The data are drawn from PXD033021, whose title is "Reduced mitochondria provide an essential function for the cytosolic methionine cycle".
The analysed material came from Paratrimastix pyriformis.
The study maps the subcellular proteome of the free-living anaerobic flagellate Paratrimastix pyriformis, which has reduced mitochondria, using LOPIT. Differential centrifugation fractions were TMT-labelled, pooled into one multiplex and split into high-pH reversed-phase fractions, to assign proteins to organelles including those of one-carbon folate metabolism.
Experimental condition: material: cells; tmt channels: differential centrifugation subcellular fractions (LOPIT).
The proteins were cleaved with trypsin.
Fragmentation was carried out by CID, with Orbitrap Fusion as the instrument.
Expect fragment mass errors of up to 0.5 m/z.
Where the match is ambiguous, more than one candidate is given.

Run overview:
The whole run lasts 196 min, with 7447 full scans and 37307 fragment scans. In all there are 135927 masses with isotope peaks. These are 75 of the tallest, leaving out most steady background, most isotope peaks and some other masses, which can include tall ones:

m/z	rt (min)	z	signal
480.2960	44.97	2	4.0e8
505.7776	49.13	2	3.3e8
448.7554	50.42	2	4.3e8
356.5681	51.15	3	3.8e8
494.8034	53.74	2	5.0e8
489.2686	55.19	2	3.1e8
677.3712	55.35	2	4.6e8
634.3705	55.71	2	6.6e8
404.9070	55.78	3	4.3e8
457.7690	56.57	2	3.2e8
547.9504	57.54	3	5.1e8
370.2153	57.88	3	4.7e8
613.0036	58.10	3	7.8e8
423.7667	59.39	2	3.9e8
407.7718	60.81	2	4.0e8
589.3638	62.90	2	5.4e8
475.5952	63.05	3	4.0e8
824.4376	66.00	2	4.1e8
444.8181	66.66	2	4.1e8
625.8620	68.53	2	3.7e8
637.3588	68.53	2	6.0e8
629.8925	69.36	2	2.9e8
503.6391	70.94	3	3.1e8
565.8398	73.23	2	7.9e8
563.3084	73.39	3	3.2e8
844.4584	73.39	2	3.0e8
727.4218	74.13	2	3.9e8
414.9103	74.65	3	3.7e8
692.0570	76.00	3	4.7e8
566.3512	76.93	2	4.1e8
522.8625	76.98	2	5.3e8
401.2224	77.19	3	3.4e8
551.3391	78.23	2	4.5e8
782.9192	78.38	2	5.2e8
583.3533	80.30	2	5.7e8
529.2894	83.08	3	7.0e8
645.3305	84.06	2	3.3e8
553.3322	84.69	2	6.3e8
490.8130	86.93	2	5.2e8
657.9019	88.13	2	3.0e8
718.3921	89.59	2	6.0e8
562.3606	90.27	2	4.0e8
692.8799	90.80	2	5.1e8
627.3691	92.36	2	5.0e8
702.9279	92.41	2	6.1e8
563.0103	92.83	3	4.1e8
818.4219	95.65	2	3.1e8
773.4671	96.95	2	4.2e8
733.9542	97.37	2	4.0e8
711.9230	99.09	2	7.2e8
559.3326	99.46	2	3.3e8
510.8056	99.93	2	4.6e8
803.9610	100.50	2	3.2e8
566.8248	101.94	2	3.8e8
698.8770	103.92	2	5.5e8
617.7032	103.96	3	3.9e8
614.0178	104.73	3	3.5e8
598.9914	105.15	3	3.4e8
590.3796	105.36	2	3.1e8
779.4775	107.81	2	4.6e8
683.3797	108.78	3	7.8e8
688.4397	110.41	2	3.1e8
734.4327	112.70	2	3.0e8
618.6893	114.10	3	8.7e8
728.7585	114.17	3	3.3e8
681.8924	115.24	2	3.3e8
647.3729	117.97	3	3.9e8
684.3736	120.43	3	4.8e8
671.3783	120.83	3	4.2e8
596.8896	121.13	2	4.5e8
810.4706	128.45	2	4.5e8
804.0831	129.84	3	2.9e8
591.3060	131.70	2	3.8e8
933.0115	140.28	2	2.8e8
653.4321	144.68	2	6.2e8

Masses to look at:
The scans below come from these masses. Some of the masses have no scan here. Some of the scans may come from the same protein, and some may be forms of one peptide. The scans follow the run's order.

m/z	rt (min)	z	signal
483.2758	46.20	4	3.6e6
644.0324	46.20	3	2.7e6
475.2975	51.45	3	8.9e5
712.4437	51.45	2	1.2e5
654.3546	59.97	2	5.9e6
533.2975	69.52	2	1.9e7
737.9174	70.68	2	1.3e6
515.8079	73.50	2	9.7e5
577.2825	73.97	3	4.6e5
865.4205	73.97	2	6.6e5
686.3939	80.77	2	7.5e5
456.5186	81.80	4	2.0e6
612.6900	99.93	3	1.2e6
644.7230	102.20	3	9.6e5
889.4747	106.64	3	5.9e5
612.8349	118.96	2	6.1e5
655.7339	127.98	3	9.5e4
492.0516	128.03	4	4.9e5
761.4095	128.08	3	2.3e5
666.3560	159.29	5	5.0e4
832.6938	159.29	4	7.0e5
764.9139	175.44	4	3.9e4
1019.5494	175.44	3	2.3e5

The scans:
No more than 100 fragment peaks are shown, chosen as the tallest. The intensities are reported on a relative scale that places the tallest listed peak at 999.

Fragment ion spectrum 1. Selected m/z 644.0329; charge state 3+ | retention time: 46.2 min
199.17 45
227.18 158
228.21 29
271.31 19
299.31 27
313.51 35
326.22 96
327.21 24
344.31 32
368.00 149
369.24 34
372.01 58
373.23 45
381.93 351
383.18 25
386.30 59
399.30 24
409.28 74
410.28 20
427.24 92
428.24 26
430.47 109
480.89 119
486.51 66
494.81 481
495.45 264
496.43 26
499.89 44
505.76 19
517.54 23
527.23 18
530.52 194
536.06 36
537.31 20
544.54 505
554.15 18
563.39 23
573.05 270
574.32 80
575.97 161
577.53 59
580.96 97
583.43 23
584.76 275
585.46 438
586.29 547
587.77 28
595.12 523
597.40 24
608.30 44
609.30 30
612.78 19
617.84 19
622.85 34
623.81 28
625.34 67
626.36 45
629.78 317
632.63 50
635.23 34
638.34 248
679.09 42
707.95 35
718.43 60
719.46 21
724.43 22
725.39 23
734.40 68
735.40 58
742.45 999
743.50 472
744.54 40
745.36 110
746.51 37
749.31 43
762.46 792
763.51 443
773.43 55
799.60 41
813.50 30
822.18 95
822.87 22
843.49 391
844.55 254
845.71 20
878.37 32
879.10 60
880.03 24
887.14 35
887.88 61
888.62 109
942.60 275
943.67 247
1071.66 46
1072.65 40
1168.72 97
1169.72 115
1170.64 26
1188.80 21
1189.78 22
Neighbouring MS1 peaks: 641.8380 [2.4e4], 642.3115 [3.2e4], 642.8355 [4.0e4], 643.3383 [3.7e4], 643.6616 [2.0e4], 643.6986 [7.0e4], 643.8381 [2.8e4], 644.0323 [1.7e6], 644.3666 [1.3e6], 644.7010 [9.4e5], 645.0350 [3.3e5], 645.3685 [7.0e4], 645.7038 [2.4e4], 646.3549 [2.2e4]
Proposed peptide: [+229.1629]-RPAAHPEVTPAGTQLR
Confidence: almost certain
Peak identities: 574.32 (y5), 742.45 (y7 +PA), 843.49 (y8 +T), 942.60 (y9 +V), 1071.66 (y10 +E), 1168.72 (y11 +P), 584.76 (y11 2+), 386.30 (b1 +[+229.1629]-R), 625.34 (b4 +PAA), 762.46 (b5 +H), 381.93 (b5 2+), 430.47 (b6 2+ +P), 494.81 (b7 2+ +E), 544.54 (b8 2+ +V), 1188.80 (b9 +T), 595.12 (b9 2+), 679.09 (b11 2+ +PA), 822.18 (b14 2+ +GTQ), 575.97 (y11-H2O 2+), 745.36 (b5-NH3), 638.34 (p-H2O 3+), 743.50 (y7 isotope), 746.51 (b5-NH3 isotope), 763.51 (b5 isotope), 844.55 (y8 isotope)

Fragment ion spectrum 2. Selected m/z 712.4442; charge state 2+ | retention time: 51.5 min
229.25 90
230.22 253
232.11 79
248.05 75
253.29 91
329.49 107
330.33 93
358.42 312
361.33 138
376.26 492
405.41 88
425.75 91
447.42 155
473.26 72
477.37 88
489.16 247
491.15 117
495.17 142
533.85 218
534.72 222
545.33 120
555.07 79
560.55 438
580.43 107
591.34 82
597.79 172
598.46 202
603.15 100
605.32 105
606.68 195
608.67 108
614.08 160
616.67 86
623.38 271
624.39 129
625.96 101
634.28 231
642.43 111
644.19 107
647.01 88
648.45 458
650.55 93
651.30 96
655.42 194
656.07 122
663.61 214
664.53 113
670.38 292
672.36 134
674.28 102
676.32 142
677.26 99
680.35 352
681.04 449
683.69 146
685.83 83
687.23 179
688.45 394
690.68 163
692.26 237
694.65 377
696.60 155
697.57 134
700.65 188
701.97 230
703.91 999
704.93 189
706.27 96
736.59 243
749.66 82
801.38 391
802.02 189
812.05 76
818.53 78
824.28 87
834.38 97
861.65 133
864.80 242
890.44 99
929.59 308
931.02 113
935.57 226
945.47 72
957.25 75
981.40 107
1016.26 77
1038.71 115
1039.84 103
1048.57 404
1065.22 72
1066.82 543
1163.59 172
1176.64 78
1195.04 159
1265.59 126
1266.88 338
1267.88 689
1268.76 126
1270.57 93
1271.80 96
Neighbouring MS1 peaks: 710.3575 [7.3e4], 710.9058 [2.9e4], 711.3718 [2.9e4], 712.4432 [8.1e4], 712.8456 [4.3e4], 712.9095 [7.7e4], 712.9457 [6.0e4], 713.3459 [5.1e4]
Proposed peptide: [+229.1629]-QHQIQALK[+229.1629]
Confidence: almost certain
Peak identities: 376.26 (y1 +K[+229.1629]), 560.55 (y3 +AL), 688.45 (y4 +Q), 801.38 (y5 +I), 929.59 (y6 +Q), 1066.82 (y7 +H), 495.17 (b2 +[+229.1629]-QH), 623.38 (b3 +Q), 736.59 (b4 +I), 935.57 (b6 +QA), 1048.57 (b7 +L), 477.37 (b2-H2O), 605.32 (b3-H2O), 358.42 (b1 or y1-H2O), 703.91 (p-H2O 2+), 624.39 (b3 isotope)

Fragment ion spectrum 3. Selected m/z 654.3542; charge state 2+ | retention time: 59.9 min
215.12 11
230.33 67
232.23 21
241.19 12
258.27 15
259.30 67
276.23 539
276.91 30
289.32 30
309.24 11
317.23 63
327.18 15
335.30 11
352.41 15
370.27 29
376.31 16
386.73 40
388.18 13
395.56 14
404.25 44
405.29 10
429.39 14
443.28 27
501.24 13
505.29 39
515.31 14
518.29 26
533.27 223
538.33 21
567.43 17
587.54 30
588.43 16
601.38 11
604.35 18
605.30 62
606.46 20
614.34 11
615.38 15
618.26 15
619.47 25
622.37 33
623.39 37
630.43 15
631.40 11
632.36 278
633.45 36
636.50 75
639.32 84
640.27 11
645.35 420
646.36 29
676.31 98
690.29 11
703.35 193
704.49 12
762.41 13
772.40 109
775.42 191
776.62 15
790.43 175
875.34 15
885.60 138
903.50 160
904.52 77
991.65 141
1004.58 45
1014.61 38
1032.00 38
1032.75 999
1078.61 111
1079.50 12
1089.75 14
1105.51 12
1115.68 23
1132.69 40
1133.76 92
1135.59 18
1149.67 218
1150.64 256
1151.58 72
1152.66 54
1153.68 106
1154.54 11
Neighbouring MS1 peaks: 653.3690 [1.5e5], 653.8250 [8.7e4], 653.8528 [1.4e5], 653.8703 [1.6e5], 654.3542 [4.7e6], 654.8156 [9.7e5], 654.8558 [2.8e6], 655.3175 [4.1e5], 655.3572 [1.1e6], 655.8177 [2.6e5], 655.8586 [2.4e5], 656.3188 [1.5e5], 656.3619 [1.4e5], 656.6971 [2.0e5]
Proposed peptide: [+229.1629]-SSEVASLETR
Confidence: almost certain
Peak identities: 276.23 (y2 +TR), 518.29 (y4 +LE), 605.30 (y5 +S), 676.31 (y6 +A), 775.42 (y7 +V), 991.65 (y9 +SE), 317.23 (b1 +[+229.1629]-S), 404.25 (b2 +S), 533.27 (b3 +E), 632.36 (b4 +V), 703.35 (b5 +A), 790.43 (b6 +S), 903.50 (b7 +L), 1032.75 (b8 +E), 1133.76 (b9 +T), 772.40 (b6-H2O), 885.60 (b7-H2O), 1014.61 (b8-H2O), 1115.68 (b9-H2O), 289.32 (a1), 505.29 (a3), 1004.58 (a8), 645.35 (p-H2O 2+), 606.46 (y5 isotope), 633.45 (b4 isotope), 704.49 (b5 isotope)

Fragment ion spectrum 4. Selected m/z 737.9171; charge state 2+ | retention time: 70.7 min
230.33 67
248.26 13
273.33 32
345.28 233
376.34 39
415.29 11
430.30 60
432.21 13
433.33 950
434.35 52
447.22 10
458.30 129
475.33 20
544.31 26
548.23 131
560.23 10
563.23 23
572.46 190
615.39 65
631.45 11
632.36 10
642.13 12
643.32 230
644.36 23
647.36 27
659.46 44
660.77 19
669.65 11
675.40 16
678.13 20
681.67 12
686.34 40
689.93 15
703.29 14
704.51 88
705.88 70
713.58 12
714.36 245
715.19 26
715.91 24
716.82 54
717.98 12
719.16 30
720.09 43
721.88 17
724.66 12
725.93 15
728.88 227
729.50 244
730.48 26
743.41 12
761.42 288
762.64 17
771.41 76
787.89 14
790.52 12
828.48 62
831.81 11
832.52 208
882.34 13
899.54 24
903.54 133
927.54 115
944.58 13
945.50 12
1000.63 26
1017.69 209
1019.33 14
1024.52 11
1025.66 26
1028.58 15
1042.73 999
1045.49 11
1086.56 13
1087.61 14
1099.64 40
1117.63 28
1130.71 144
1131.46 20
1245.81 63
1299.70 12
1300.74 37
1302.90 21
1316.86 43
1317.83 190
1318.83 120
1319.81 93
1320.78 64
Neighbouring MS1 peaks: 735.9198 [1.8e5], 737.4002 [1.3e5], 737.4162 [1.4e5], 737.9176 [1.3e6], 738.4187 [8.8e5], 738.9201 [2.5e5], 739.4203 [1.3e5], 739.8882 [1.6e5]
Proposed peptide: [+229.1629]-ENVLM[+15.9949]ANLVAR
Confidence: about even
Peak identities: 345.28 (y3 +VAR), 458.30 (y4 +L), 643.32 (y6 +AN), 832.52 (b5), 1017.69 (b7 +AN), 1130.71 (b8 +L), 1300.74 (b10 +VA), 1099.64 (y10-NH3), 1000.63 (b7-NH3), 544.31 (a3), 572.46 (y5 or b3), 903.54 (y8 or b6), 728.88 (p-H2O 2+), 644.36 (y6 isotope)

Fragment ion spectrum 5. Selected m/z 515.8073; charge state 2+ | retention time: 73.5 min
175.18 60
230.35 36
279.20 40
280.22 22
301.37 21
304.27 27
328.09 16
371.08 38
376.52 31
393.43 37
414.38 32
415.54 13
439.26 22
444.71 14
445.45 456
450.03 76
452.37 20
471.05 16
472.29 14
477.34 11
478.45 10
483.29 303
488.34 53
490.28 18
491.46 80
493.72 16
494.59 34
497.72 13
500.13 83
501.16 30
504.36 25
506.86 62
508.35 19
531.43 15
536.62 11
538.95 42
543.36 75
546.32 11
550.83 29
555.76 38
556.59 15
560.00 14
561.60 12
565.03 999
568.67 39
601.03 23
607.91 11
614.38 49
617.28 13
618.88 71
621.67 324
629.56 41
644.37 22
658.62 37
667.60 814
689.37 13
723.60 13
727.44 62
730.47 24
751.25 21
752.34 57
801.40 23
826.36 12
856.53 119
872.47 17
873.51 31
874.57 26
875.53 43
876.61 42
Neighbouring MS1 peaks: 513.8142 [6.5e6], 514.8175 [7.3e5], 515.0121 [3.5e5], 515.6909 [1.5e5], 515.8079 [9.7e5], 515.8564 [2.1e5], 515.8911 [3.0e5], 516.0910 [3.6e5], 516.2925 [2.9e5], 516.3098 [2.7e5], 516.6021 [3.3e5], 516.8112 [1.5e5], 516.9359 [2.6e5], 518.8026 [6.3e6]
Proposed peptide: [+229.1629]-ALEALER
Confidence: more likely than not
Peak identities: 175.18 (y1 +R), 304.27 (y2 +E), 488.34 (y4 +AL), 730.47 (y6 +LE), 301.37 (b1 +[+229.1629]-A), 414.38 (b2 +L), 543.36 (b3 +E), 614.38 (b4 +A), 727.44 (b5 +L), 856.53 (b6 +E), 506.86 (p-H2O 2+)

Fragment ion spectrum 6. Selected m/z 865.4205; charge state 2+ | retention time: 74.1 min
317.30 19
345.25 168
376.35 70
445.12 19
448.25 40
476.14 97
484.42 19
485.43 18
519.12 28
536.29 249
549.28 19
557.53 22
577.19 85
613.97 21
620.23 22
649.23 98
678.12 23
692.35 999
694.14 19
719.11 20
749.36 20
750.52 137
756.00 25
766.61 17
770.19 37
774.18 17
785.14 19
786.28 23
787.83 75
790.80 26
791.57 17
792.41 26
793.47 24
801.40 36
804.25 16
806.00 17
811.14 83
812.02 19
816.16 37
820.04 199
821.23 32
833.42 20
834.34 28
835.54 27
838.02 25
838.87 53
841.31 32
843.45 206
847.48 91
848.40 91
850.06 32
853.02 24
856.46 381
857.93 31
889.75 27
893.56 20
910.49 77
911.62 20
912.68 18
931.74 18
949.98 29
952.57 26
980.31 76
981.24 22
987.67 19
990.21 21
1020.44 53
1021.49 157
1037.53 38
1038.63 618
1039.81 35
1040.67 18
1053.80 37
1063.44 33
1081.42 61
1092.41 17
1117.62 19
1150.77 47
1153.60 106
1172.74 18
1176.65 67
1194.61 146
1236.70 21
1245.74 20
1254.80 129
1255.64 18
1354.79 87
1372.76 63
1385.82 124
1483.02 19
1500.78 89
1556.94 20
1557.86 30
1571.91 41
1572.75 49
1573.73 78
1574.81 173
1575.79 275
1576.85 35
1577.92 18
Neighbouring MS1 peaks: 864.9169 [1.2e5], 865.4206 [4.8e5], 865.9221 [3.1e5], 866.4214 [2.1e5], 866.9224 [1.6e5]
Proposed peptide: [+229.1629]-DMTDQC[+57.0215]TIC[+57.0215]K[+229.1629]
Confidence: almost certain
Peak identities: 376.35 (y1 +K[+229.1629]), 536.29 (y2 +C[+57.0215]), 649.23 (y3 +I), 750.52 (y4 +T), 910.49 (y5 +C[+57.0215]), 1038.63 (y6 +Q), 1153.60 (y7 +D), 1254.80 (y8 +T), 1385.82 (y9 +M), 345.25 (b1 +[+229.1629]-D), 476.14 (b2 +M), 577.19 (b3 +T), 692.35 (b4 +D), 980.31 (b6 +QC[+57.0215]), 1081.42 (b7 +T), 1194.61 (b8 +I), 1354.79 (b9 +C[+57.0215]), 893.56 (y5-NH3), 1020.44 (y6-H2O), 1021.49 (y6-NH3), 1236.70 (y8-H2O), 1063.44 (b7-H2O), 1176.65 (b8-H2O), 448.25 (a2), 792.41 (a5), 856.46 (p-H2O 2+), 911.62 (y5 isotope), 981.24 (b6 isotope), 1039.81 (y6 isotope), 1255.64 (y8 isotope)

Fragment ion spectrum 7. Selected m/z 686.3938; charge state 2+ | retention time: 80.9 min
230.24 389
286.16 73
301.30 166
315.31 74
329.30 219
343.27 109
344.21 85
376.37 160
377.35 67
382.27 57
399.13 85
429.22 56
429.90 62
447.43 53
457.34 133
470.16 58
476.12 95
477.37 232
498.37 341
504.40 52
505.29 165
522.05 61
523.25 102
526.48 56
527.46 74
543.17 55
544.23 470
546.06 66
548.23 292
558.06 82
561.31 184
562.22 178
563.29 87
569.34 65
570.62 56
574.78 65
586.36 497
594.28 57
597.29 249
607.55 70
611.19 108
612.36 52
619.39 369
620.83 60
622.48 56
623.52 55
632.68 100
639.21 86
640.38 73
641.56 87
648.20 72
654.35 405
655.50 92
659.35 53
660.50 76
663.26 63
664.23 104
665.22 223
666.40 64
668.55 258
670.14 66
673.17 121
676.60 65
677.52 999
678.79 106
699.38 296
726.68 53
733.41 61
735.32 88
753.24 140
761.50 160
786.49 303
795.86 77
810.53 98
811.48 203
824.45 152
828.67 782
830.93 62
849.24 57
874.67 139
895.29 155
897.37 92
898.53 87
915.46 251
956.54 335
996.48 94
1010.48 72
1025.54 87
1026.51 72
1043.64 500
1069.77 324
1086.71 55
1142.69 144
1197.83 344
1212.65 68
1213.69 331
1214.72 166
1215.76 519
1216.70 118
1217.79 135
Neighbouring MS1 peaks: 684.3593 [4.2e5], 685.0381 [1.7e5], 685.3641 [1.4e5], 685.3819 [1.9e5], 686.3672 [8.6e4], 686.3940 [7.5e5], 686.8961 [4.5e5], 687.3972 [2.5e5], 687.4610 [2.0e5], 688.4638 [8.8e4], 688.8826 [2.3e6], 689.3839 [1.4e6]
Proposed peptide: [+229.1629]-VQEIEQLQR
Confidence: almost certain
Peak identities: 544.23 (y4), 673.17 (y5 +E), 786.49 (y6 +I), 915.46 (y7 +E), 1043.64 (y8 +Q), 329.30 (b1 +[+229.1629]-V), 457.34 (b2 +Q), 586.36 (b3 +E), 699.38 (b4 +I), 828.67 (b5 +E), 956.54 (b6 +Q), 1069.77 (b7 +L), 1197.83 (b8 +Q), 286.16 (y2-NH3), 527.46 (y4-NH3), 1025.54 (y8-H2O), 569.34 (b3-NH3), 810.53 (b5-H2O), 811.48 (b5-NH3), 301.30 (a1), 429.22 (a2), 677.52 (p-H2O 2+)

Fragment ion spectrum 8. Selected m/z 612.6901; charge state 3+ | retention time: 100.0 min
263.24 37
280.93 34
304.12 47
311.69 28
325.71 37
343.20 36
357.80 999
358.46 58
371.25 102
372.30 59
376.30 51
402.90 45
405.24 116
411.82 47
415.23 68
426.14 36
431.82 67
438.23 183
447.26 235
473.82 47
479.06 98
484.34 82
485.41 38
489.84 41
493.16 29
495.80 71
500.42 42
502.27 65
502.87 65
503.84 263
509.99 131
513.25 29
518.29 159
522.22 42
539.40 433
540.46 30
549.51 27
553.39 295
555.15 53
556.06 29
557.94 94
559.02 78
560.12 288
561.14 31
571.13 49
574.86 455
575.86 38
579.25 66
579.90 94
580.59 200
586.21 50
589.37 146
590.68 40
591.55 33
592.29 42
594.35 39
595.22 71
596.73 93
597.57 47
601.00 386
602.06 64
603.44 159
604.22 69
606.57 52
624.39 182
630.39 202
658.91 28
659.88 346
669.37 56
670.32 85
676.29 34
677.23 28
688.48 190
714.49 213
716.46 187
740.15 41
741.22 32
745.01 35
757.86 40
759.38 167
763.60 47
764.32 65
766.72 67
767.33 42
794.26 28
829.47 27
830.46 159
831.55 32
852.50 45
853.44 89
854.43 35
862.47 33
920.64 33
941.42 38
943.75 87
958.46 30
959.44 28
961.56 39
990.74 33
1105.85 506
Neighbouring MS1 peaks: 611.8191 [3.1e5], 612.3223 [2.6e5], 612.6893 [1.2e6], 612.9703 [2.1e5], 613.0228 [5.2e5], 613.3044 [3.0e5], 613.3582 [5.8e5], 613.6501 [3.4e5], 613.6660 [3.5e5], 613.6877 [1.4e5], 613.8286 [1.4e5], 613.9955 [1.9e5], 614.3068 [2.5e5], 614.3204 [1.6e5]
Proposed peptide: [+229.1629]-SHPVATALAAVALTER
Confidence: almost certain
Peak identities: 304.12 (y2 +ER), 405.24 (y3 +T), 518.29 (y4 +L), 589.37 (y5 +A), 688.48 (y6 +V), 759.38 (y7 +A), 830.46 (y8 +A), 447.26 (b7 2+), 503.84 (b8 2+ +L), 539.40 (b9 2+ +A), 574.86 (b10 2+ +A), 624.39 (b11 2+ +V), 659.88 (b12 2+ +A), 716.46 (b13 2+ +L), 670.32 (y6-H2O)

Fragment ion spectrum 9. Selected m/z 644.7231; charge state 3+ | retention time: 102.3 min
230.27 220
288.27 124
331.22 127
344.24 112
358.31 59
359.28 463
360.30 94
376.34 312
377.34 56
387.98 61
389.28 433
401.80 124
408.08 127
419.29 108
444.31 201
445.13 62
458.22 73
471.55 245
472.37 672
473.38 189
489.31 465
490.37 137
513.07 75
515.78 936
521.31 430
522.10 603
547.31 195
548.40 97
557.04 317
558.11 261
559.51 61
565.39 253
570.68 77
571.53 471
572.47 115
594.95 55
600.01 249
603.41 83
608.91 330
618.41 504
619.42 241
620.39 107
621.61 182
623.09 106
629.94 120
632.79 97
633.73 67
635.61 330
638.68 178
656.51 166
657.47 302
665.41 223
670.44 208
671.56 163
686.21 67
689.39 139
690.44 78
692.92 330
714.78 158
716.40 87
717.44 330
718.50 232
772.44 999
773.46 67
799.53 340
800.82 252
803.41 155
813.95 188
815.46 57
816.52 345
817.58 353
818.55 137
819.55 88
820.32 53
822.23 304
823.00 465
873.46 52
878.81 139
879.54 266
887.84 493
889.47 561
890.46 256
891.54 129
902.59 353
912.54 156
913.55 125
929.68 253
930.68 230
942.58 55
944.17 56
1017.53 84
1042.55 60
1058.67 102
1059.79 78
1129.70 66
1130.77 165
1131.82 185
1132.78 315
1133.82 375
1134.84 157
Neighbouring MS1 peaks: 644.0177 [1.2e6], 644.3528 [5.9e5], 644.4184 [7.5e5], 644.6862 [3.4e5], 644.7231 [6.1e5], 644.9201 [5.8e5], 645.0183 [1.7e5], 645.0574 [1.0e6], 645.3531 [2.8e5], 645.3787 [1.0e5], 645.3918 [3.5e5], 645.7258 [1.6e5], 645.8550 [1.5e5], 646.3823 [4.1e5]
Proposed peptide: [+229.1629]-K[+229.1629]QSIDVSIVDTLR
Confidence: almost certain
Peak identities: 288.27 (y2 +LR), 389.28 (y3 +T), 603.41 (y5 +VD), 716.40 (y6 +I), 803.41 (y7 +S), 902.59 (y8 +V), 1017.53 (y9 +D), 1130.77 (y10 +I), 358.31 (b2 2+ +[+229.1629]-K[+229.1629]Q), 401.80 (b3 2+ +S), 458.22 (b4 2+ +I), 515.78 (b5 2+ +D), 1129.70 (b6 +V), 565.39 (b6 2+), 608.91 (b7 2+ +S), 665.41 (b8 2+ +I), 772.44 (b10 2+ +VD), 823.00 (b11 2+ +T), 879.54 (b12 2+ +L), 656.51 (b8-H2O 2+), 559.51 (a1)

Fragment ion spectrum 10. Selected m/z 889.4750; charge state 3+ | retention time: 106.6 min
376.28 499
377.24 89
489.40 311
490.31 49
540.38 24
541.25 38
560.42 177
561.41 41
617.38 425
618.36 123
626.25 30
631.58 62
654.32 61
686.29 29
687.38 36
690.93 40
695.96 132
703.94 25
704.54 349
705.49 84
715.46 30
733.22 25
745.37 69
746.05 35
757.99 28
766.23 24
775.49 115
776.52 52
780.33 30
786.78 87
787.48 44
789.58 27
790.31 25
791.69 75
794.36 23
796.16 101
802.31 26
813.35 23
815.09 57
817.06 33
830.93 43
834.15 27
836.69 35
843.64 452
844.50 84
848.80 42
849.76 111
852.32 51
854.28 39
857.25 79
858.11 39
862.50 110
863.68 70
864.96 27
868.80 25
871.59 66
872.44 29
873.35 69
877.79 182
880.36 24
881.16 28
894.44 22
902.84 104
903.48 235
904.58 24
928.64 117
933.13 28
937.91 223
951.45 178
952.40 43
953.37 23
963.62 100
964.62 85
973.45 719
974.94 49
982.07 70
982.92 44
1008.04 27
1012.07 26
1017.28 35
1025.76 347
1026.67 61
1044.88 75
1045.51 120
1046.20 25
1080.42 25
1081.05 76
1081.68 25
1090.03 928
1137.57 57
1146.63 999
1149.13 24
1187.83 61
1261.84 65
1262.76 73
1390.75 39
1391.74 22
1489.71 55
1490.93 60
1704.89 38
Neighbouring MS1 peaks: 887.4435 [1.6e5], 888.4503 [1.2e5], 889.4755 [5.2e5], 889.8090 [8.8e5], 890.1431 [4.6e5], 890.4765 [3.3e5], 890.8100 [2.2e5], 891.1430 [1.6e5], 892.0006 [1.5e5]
Proposed peptide: [+229.1629]-GASTSASC[+57.0215]PNVEVTLTSASGAIK[+229.1629]
Confidence: almost certain
Peak identities: 376.28 (y1 +K[+229.1629]), 489.40 (y2 +I), 560.42 (y3 +A), 617.38 (y4 +G), 704.54 (y5 +S), 775.49 (y6 +A), 862.50 (y7 +S), 963.62 (y8 +T), 951.45 (b8), 1390.75 (b12), 695.96 (b12 2+), 1489.71 (b13 +V), 745.37 (b13 2+), 796.16 (b14 2+ +T), 902.84 (b16 2+ +LT), 1025.76 (b19 2+ +SAS), 1090.03 (b21 2+ +GA), 849.76 (y15-H2O 2+), 786.78 (b14-H2O 2+), 843.64 (b15-H2O 2+), 1045.51 (b20-H2O 2+ or b20-NH3 2+), 377.24 (y1 isotope), 490.31 (y2 isotope), 561.41 (y3 isotope), 618.36 (y4 isotope), 705.49 (y5 isotope), 776.52 (y6 isotope), 863.68 (y7 isotope), 952.40 (b8 isotope), 1391.74 (b12 isotope)

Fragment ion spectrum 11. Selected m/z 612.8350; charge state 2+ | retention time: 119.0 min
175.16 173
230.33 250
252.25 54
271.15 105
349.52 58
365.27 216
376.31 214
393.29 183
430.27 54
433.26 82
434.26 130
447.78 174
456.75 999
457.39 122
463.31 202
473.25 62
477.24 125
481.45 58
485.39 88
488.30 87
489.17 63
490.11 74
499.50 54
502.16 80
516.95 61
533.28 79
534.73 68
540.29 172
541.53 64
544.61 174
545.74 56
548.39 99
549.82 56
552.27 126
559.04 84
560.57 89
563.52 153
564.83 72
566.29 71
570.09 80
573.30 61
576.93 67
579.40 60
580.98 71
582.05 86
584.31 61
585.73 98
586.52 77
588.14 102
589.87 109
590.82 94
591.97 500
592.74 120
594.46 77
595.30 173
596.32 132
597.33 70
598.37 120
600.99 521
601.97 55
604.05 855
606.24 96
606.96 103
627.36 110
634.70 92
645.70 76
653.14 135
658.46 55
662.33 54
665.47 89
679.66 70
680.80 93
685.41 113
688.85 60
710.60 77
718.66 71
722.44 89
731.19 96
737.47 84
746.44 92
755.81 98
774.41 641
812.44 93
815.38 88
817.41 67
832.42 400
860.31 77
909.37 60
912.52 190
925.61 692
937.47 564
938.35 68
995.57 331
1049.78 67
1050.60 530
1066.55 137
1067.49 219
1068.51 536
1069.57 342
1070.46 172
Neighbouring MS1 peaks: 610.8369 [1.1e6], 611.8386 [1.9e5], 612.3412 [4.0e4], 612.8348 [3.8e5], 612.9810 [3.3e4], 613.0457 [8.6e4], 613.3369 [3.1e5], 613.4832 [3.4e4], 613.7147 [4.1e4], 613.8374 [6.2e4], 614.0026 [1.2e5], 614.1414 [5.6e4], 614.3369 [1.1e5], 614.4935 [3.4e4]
Proposed peptide: [+229.1629]-YFSFYLR
Confidence: highly likely
Peak identities: 175.16 (y1 +R), 598.37 (y4 +FYL), 685.41 (y5 +S), 832.42 (y6 +F), 393.29 (b1 +[+229.1629]-Y), 540.29 (b2 +F), 627.36 (b3 +S), 774.41 (b4 +F), 937.47 (b5 +Y), 1050.60 (b6 +L), 271.15 (y2-NH3), 433.26 (y3-H2O), 434.26 (y3-NH3), 815.38 (y6-NH3), 365.27 (a1), 746.44 (a4), 604.05 (p-H2O 2+), 938.35 (b5 isotope)

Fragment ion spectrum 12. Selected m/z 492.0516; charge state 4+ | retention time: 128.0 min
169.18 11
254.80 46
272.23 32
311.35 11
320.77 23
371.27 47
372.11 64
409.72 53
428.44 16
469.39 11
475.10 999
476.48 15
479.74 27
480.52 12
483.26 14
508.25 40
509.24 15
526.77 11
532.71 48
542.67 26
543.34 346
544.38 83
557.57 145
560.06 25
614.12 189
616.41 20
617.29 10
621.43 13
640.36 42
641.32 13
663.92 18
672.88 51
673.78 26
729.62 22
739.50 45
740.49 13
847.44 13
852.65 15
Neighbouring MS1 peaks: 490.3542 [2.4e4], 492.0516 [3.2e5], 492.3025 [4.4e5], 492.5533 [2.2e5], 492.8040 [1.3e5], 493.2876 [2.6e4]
Proposed peptide: [+229.1629]-VVDPVLHELLLHVPR
Confidence: almost certain
Peak identities: 272.23 (y2 +PR), 371.27 (y3 +V), 508.25 (y4 +H), 254.80 (y4 2+), 557.57 (y9 2+), 614.12 (y10 2+ +L), 475.10 (y12 3+ +PV), 543.34 (b3 +[+229.1629]-VVD), 640.36 (b4 +P), 739.50 (b5 +V), 560.06 (b8 2+ +LHE), 616.41 (b9 2+ +L), 672.88 (b10 2+ +L), 729.62 (b11 2+ +L), 509.24 (y4 isotope), 544.38 (b3 isotope), 641.32 (b4 isotope), 740.49 (b5 isotope)

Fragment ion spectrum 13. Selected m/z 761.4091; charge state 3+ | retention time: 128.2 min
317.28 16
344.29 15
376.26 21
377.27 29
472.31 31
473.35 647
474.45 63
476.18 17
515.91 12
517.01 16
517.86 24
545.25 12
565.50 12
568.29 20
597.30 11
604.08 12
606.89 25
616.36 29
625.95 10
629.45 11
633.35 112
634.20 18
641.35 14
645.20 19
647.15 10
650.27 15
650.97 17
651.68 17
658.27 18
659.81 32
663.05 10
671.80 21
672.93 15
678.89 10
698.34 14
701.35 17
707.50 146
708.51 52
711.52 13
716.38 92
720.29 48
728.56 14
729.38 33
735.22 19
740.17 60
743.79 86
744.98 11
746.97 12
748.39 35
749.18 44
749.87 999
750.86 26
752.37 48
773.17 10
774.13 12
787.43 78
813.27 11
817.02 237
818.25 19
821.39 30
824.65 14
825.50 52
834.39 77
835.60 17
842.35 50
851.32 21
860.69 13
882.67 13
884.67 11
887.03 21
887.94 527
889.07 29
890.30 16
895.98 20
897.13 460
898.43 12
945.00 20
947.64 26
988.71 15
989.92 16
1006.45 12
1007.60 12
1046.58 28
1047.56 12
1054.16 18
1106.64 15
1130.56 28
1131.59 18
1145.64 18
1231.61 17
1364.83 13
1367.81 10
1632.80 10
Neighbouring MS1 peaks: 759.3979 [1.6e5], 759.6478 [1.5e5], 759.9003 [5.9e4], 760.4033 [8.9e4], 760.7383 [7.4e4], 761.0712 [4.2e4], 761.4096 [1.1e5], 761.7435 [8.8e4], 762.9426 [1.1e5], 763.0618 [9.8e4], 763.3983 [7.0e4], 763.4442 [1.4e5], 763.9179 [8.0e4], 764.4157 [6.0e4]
Proposed peptide: none found

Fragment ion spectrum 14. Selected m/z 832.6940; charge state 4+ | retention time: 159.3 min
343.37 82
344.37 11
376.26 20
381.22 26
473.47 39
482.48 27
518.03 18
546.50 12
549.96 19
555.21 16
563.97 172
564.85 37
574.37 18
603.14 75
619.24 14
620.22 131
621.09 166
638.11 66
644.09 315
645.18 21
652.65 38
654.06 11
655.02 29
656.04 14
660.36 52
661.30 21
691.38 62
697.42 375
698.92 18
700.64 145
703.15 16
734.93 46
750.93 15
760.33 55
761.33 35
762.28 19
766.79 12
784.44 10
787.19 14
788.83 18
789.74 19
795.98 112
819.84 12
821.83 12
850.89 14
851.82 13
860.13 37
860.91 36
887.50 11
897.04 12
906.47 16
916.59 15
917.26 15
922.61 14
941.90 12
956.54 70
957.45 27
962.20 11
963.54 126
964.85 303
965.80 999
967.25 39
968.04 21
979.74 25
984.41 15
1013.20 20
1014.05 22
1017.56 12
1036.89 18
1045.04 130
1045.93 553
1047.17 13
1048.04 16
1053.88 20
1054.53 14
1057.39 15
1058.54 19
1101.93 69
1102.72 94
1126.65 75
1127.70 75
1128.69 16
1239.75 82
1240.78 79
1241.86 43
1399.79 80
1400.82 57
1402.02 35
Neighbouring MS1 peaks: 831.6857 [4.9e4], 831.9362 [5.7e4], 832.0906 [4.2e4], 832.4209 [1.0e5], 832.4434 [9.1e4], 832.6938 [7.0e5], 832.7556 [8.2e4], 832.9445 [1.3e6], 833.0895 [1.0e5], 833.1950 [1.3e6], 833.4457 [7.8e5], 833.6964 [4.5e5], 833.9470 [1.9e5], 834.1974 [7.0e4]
Proposed peptide: [+229.1629]-LPGYTSDYLC[+57.0215]PIEANTVGLNFLHFK[+229.1629]
Confidence: almost certain
Peak identities: 376.26 (y1 +K[+229.1629]), 603.14 (y8 2+), 652.65 (y9 2+ +V), 860.13 (y13 2+), 964.85 (y15 2+ +PI), 644.09 (y15 3+), 1045.04 (y16 2+ +C[+57.0215]), 697.42 (y16 3+), 1101.93 (y17 2+ +L), 343.37 (b1 +[+229.1629]-L), 963.54 (b7), 1126.65 (b8 +Y), 563.97 (b8 2+), 1239.75 (b9 +L), 1399.79 (b10 +C[+57.0215]), 700.64 (b10 2+), 1013.20 (b16 2+), 1400.82 (b10 isotope)

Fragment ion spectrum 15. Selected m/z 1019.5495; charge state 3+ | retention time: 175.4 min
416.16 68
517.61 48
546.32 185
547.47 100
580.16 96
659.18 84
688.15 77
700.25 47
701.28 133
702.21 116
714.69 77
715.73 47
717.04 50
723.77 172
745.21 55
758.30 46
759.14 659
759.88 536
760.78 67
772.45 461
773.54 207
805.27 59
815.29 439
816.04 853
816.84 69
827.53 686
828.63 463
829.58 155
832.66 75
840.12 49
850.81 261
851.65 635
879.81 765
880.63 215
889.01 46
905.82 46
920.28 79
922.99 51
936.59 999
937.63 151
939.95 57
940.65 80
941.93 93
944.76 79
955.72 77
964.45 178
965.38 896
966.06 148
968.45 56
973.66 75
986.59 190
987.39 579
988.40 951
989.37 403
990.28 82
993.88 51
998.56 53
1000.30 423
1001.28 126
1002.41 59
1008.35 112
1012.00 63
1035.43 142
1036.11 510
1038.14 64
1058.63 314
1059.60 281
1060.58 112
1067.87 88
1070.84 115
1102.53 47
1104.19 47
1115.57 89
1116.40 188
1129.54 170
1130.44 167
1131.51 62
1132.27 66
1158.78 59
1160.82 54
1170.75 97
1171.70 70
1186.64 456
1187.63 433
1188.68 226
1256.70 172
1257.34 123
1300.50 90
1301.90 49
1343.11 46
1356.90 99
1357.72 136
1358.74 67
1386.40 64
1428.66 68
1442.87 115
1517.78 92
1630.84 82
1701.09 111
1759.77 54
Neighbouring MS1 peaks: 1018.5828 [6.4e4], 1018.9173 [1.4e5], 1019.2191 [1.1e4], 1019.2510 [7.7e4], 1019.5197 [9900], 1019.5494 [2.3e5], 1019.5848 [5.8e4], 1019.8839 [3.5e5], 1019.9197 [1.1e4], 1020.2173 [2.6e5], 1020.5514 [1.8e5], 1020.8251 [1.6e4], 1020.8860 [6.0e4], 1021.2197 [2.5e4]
Proposed peptide: [+229.1629]-SVTLAAPAAFTDAALAGLGAAC[+57.0215]PALEEIR
Confidence: almost certain
Peak identities: 546.32 (y4), 659.18 (y5 +L), 827.53 (y7 +PA), 987.39 (y8 +C[+57.0215]), 1058.63 (y9 +A), 1129.54 (y10 +A), 1186.64 (y11 +G), 714.69 (y14 2+ +AGL), 416.16 (b2 +[+229.1629]-SV), 701.28 (b5 +TLA), 772.45 (b6 +A), 940.65 (b8 +PA), 1158.78 (b10 +AF), 759.14 (b14 2+), 815.29 (b15 2+ +L), 1701.09 (b16 +A), 879.81 (b17 2+ +G), 964.45 (b19 2+ +LG), 1000.30 (b20 2+ +A), 1035.43 (b21 2+ +A), 1115.57 (b22 2+ +C[+57.0215]), 955.72 (b19-H2O 2+), 1356.90 (y13 or b12-H2O), 773.54 (b6 isotope), 828.63 (y7 isotope)

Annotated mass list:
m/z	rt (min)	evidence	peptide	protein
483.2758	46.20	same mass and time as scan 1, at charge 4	[+229.1629]-RPAAHPEVTPAGTQLR	5'-3' exoribonuclease (A0ABQ8UGZ1)
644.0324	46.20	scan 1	[+229.1629]-RPAAHPEVTPAGTQLR	5'-3' exoribonuclease (A0ABQ8UGZ1)
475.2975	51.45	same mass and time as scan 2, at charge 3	[+229.1629]-QHQIQALK[+229.1629]	Uncharacterized protein (A0ABQ8UE11)
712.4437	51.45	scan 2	[+229.1629]-QHQIQALK[+229.1629]	Uncharacterized protein (A0ABQ8UE11)
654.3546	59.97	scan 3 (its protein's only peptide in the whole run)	[+229.1629]-SSEVASLETR	Transmembrane protein 231 (A0ABQ8UVF8) (rests on one peptide)
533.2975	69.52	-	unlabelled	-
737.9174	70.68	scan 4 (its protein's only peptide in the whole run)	[+229.1629]-ENVLM[+15.9949]ANLVAR (uncertain)	Ring zinc finger and vwf domain family protein (A0ABQ8UIH9), if the peptide is right (rests on one peptide)
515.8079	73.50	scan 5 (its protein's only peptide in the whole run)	[+229.1629]-ALEALER (uncertain)	Ubiquitin-like domain-containing protein (A0ABQ8UFH4), if the peptide is right (rests on one peptide)
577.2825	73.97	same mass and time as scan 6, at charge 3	[+229.1629]-DMTDQC[+57.0215]TIC[+57.0215]K[+229.1629]	5'-3' exoribonuclease (A0ABQ8UGZ1)
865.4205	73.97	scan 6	[+229.1629]-DMTDQC[+57.0215]TIC[+57.0215]K[+229.1629]	5'-3' exoribonuclease (A0ABQ8UGZ1)
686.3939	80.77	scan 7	[+229.1629]-VQEIEQLQR	Uncharacterized protein (A0ABQ8UE11)
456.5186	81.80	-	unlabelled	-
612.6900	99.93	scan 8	[+229.1629]-SHPVATALAAVALTER	5'-3' exoribonuclease (A0ABQ8UGZ1)
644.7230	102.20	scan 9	[+229.1629]-K[+229.1629]QSIDVSIVDTLR	Adhesin domain-containing protein (A0ABQ8USE1)
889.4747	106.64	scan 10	[+229.1629]-GASTSASC[+57.0215]PNVEVTLTSASGAIK[+229.1629]	Adhesin domain-containing protein (A0ABQ8USE1)
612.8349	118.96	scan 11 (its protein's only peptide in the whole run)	[+229.1629]-YFSFYLR	DUF7886 domain-containing protein (A0ABQ8URA0) (rests on one peptide)
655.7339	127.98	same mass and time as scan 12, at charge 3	[+229.1629]-VVDPVLHELLLHVPR	Non-specific serine/threonine protein kinase (A0ABQ8UGS5)
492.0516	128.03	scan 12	[+229.1629]-VVDPVLHELLLHVPR	Non-specific serine/threonine protein kinase (A0ABQ8UGS5)
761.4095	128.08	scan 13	unlabelled	-
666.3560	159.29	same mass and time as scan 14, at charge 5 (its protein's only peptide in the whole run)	[+229.1629]-LPGYTSDYLC[+57.0215]PIEANTVGLNFLHFK[+229.1629]	GMP phosphodiesterase delta subunit domain-containing protein (A0ABQ8UPE2) (rests on one peptide)
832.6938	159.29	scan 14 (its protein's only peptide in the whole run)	[+229.1629]-LPGYTSDYLC[+57.0215]PIEANTVGLNFLHFK[+229.1629]	GMP phosphodiesterase delta subunit domain-containing protein (A0ABQ8UPE2) (rests on one peptide)
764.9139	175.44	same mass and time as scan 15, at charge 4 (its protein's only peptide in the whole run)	[+229.1629]-SVTLAAPAAFTDAALAGLGAAC[+57.0215]PALEEIR	Ubiquitin-like domain-containing protein (A0ABQ8UPV4) (rests on one peptide)
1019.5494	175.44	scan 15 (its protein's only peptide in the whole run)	[+229.1629]-SVTLAAPAAFTDAALAGLGAAC[+57.0215]PALEEIR	Ubiquitin-like domain-containing protein (A0ABQ8UPV4) (rests on one peptide)

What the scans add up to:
- Scans 1, 6 and 8: 3 peptides of 5'-3' exoribonuclease (PAPYR_5713, A0ABQ8UGZ1). These scans cover residues 288-297, 532-547 and 896-911 of its 1106 residues.
- Scans 2 and 7: 2 peptides of Uncharacterized protein (PAPYR_7004, A0ABQ8UE11). These scans cover residues 179-186 and 279-287 of its 467 residues.
- Scans 9 and 10: 2 peptides of Adhesin domain-containing protein (PAPYR_2021, A0ABQ8USE1). These scans cover residues 23-35 and 422-444 of its 451 residues.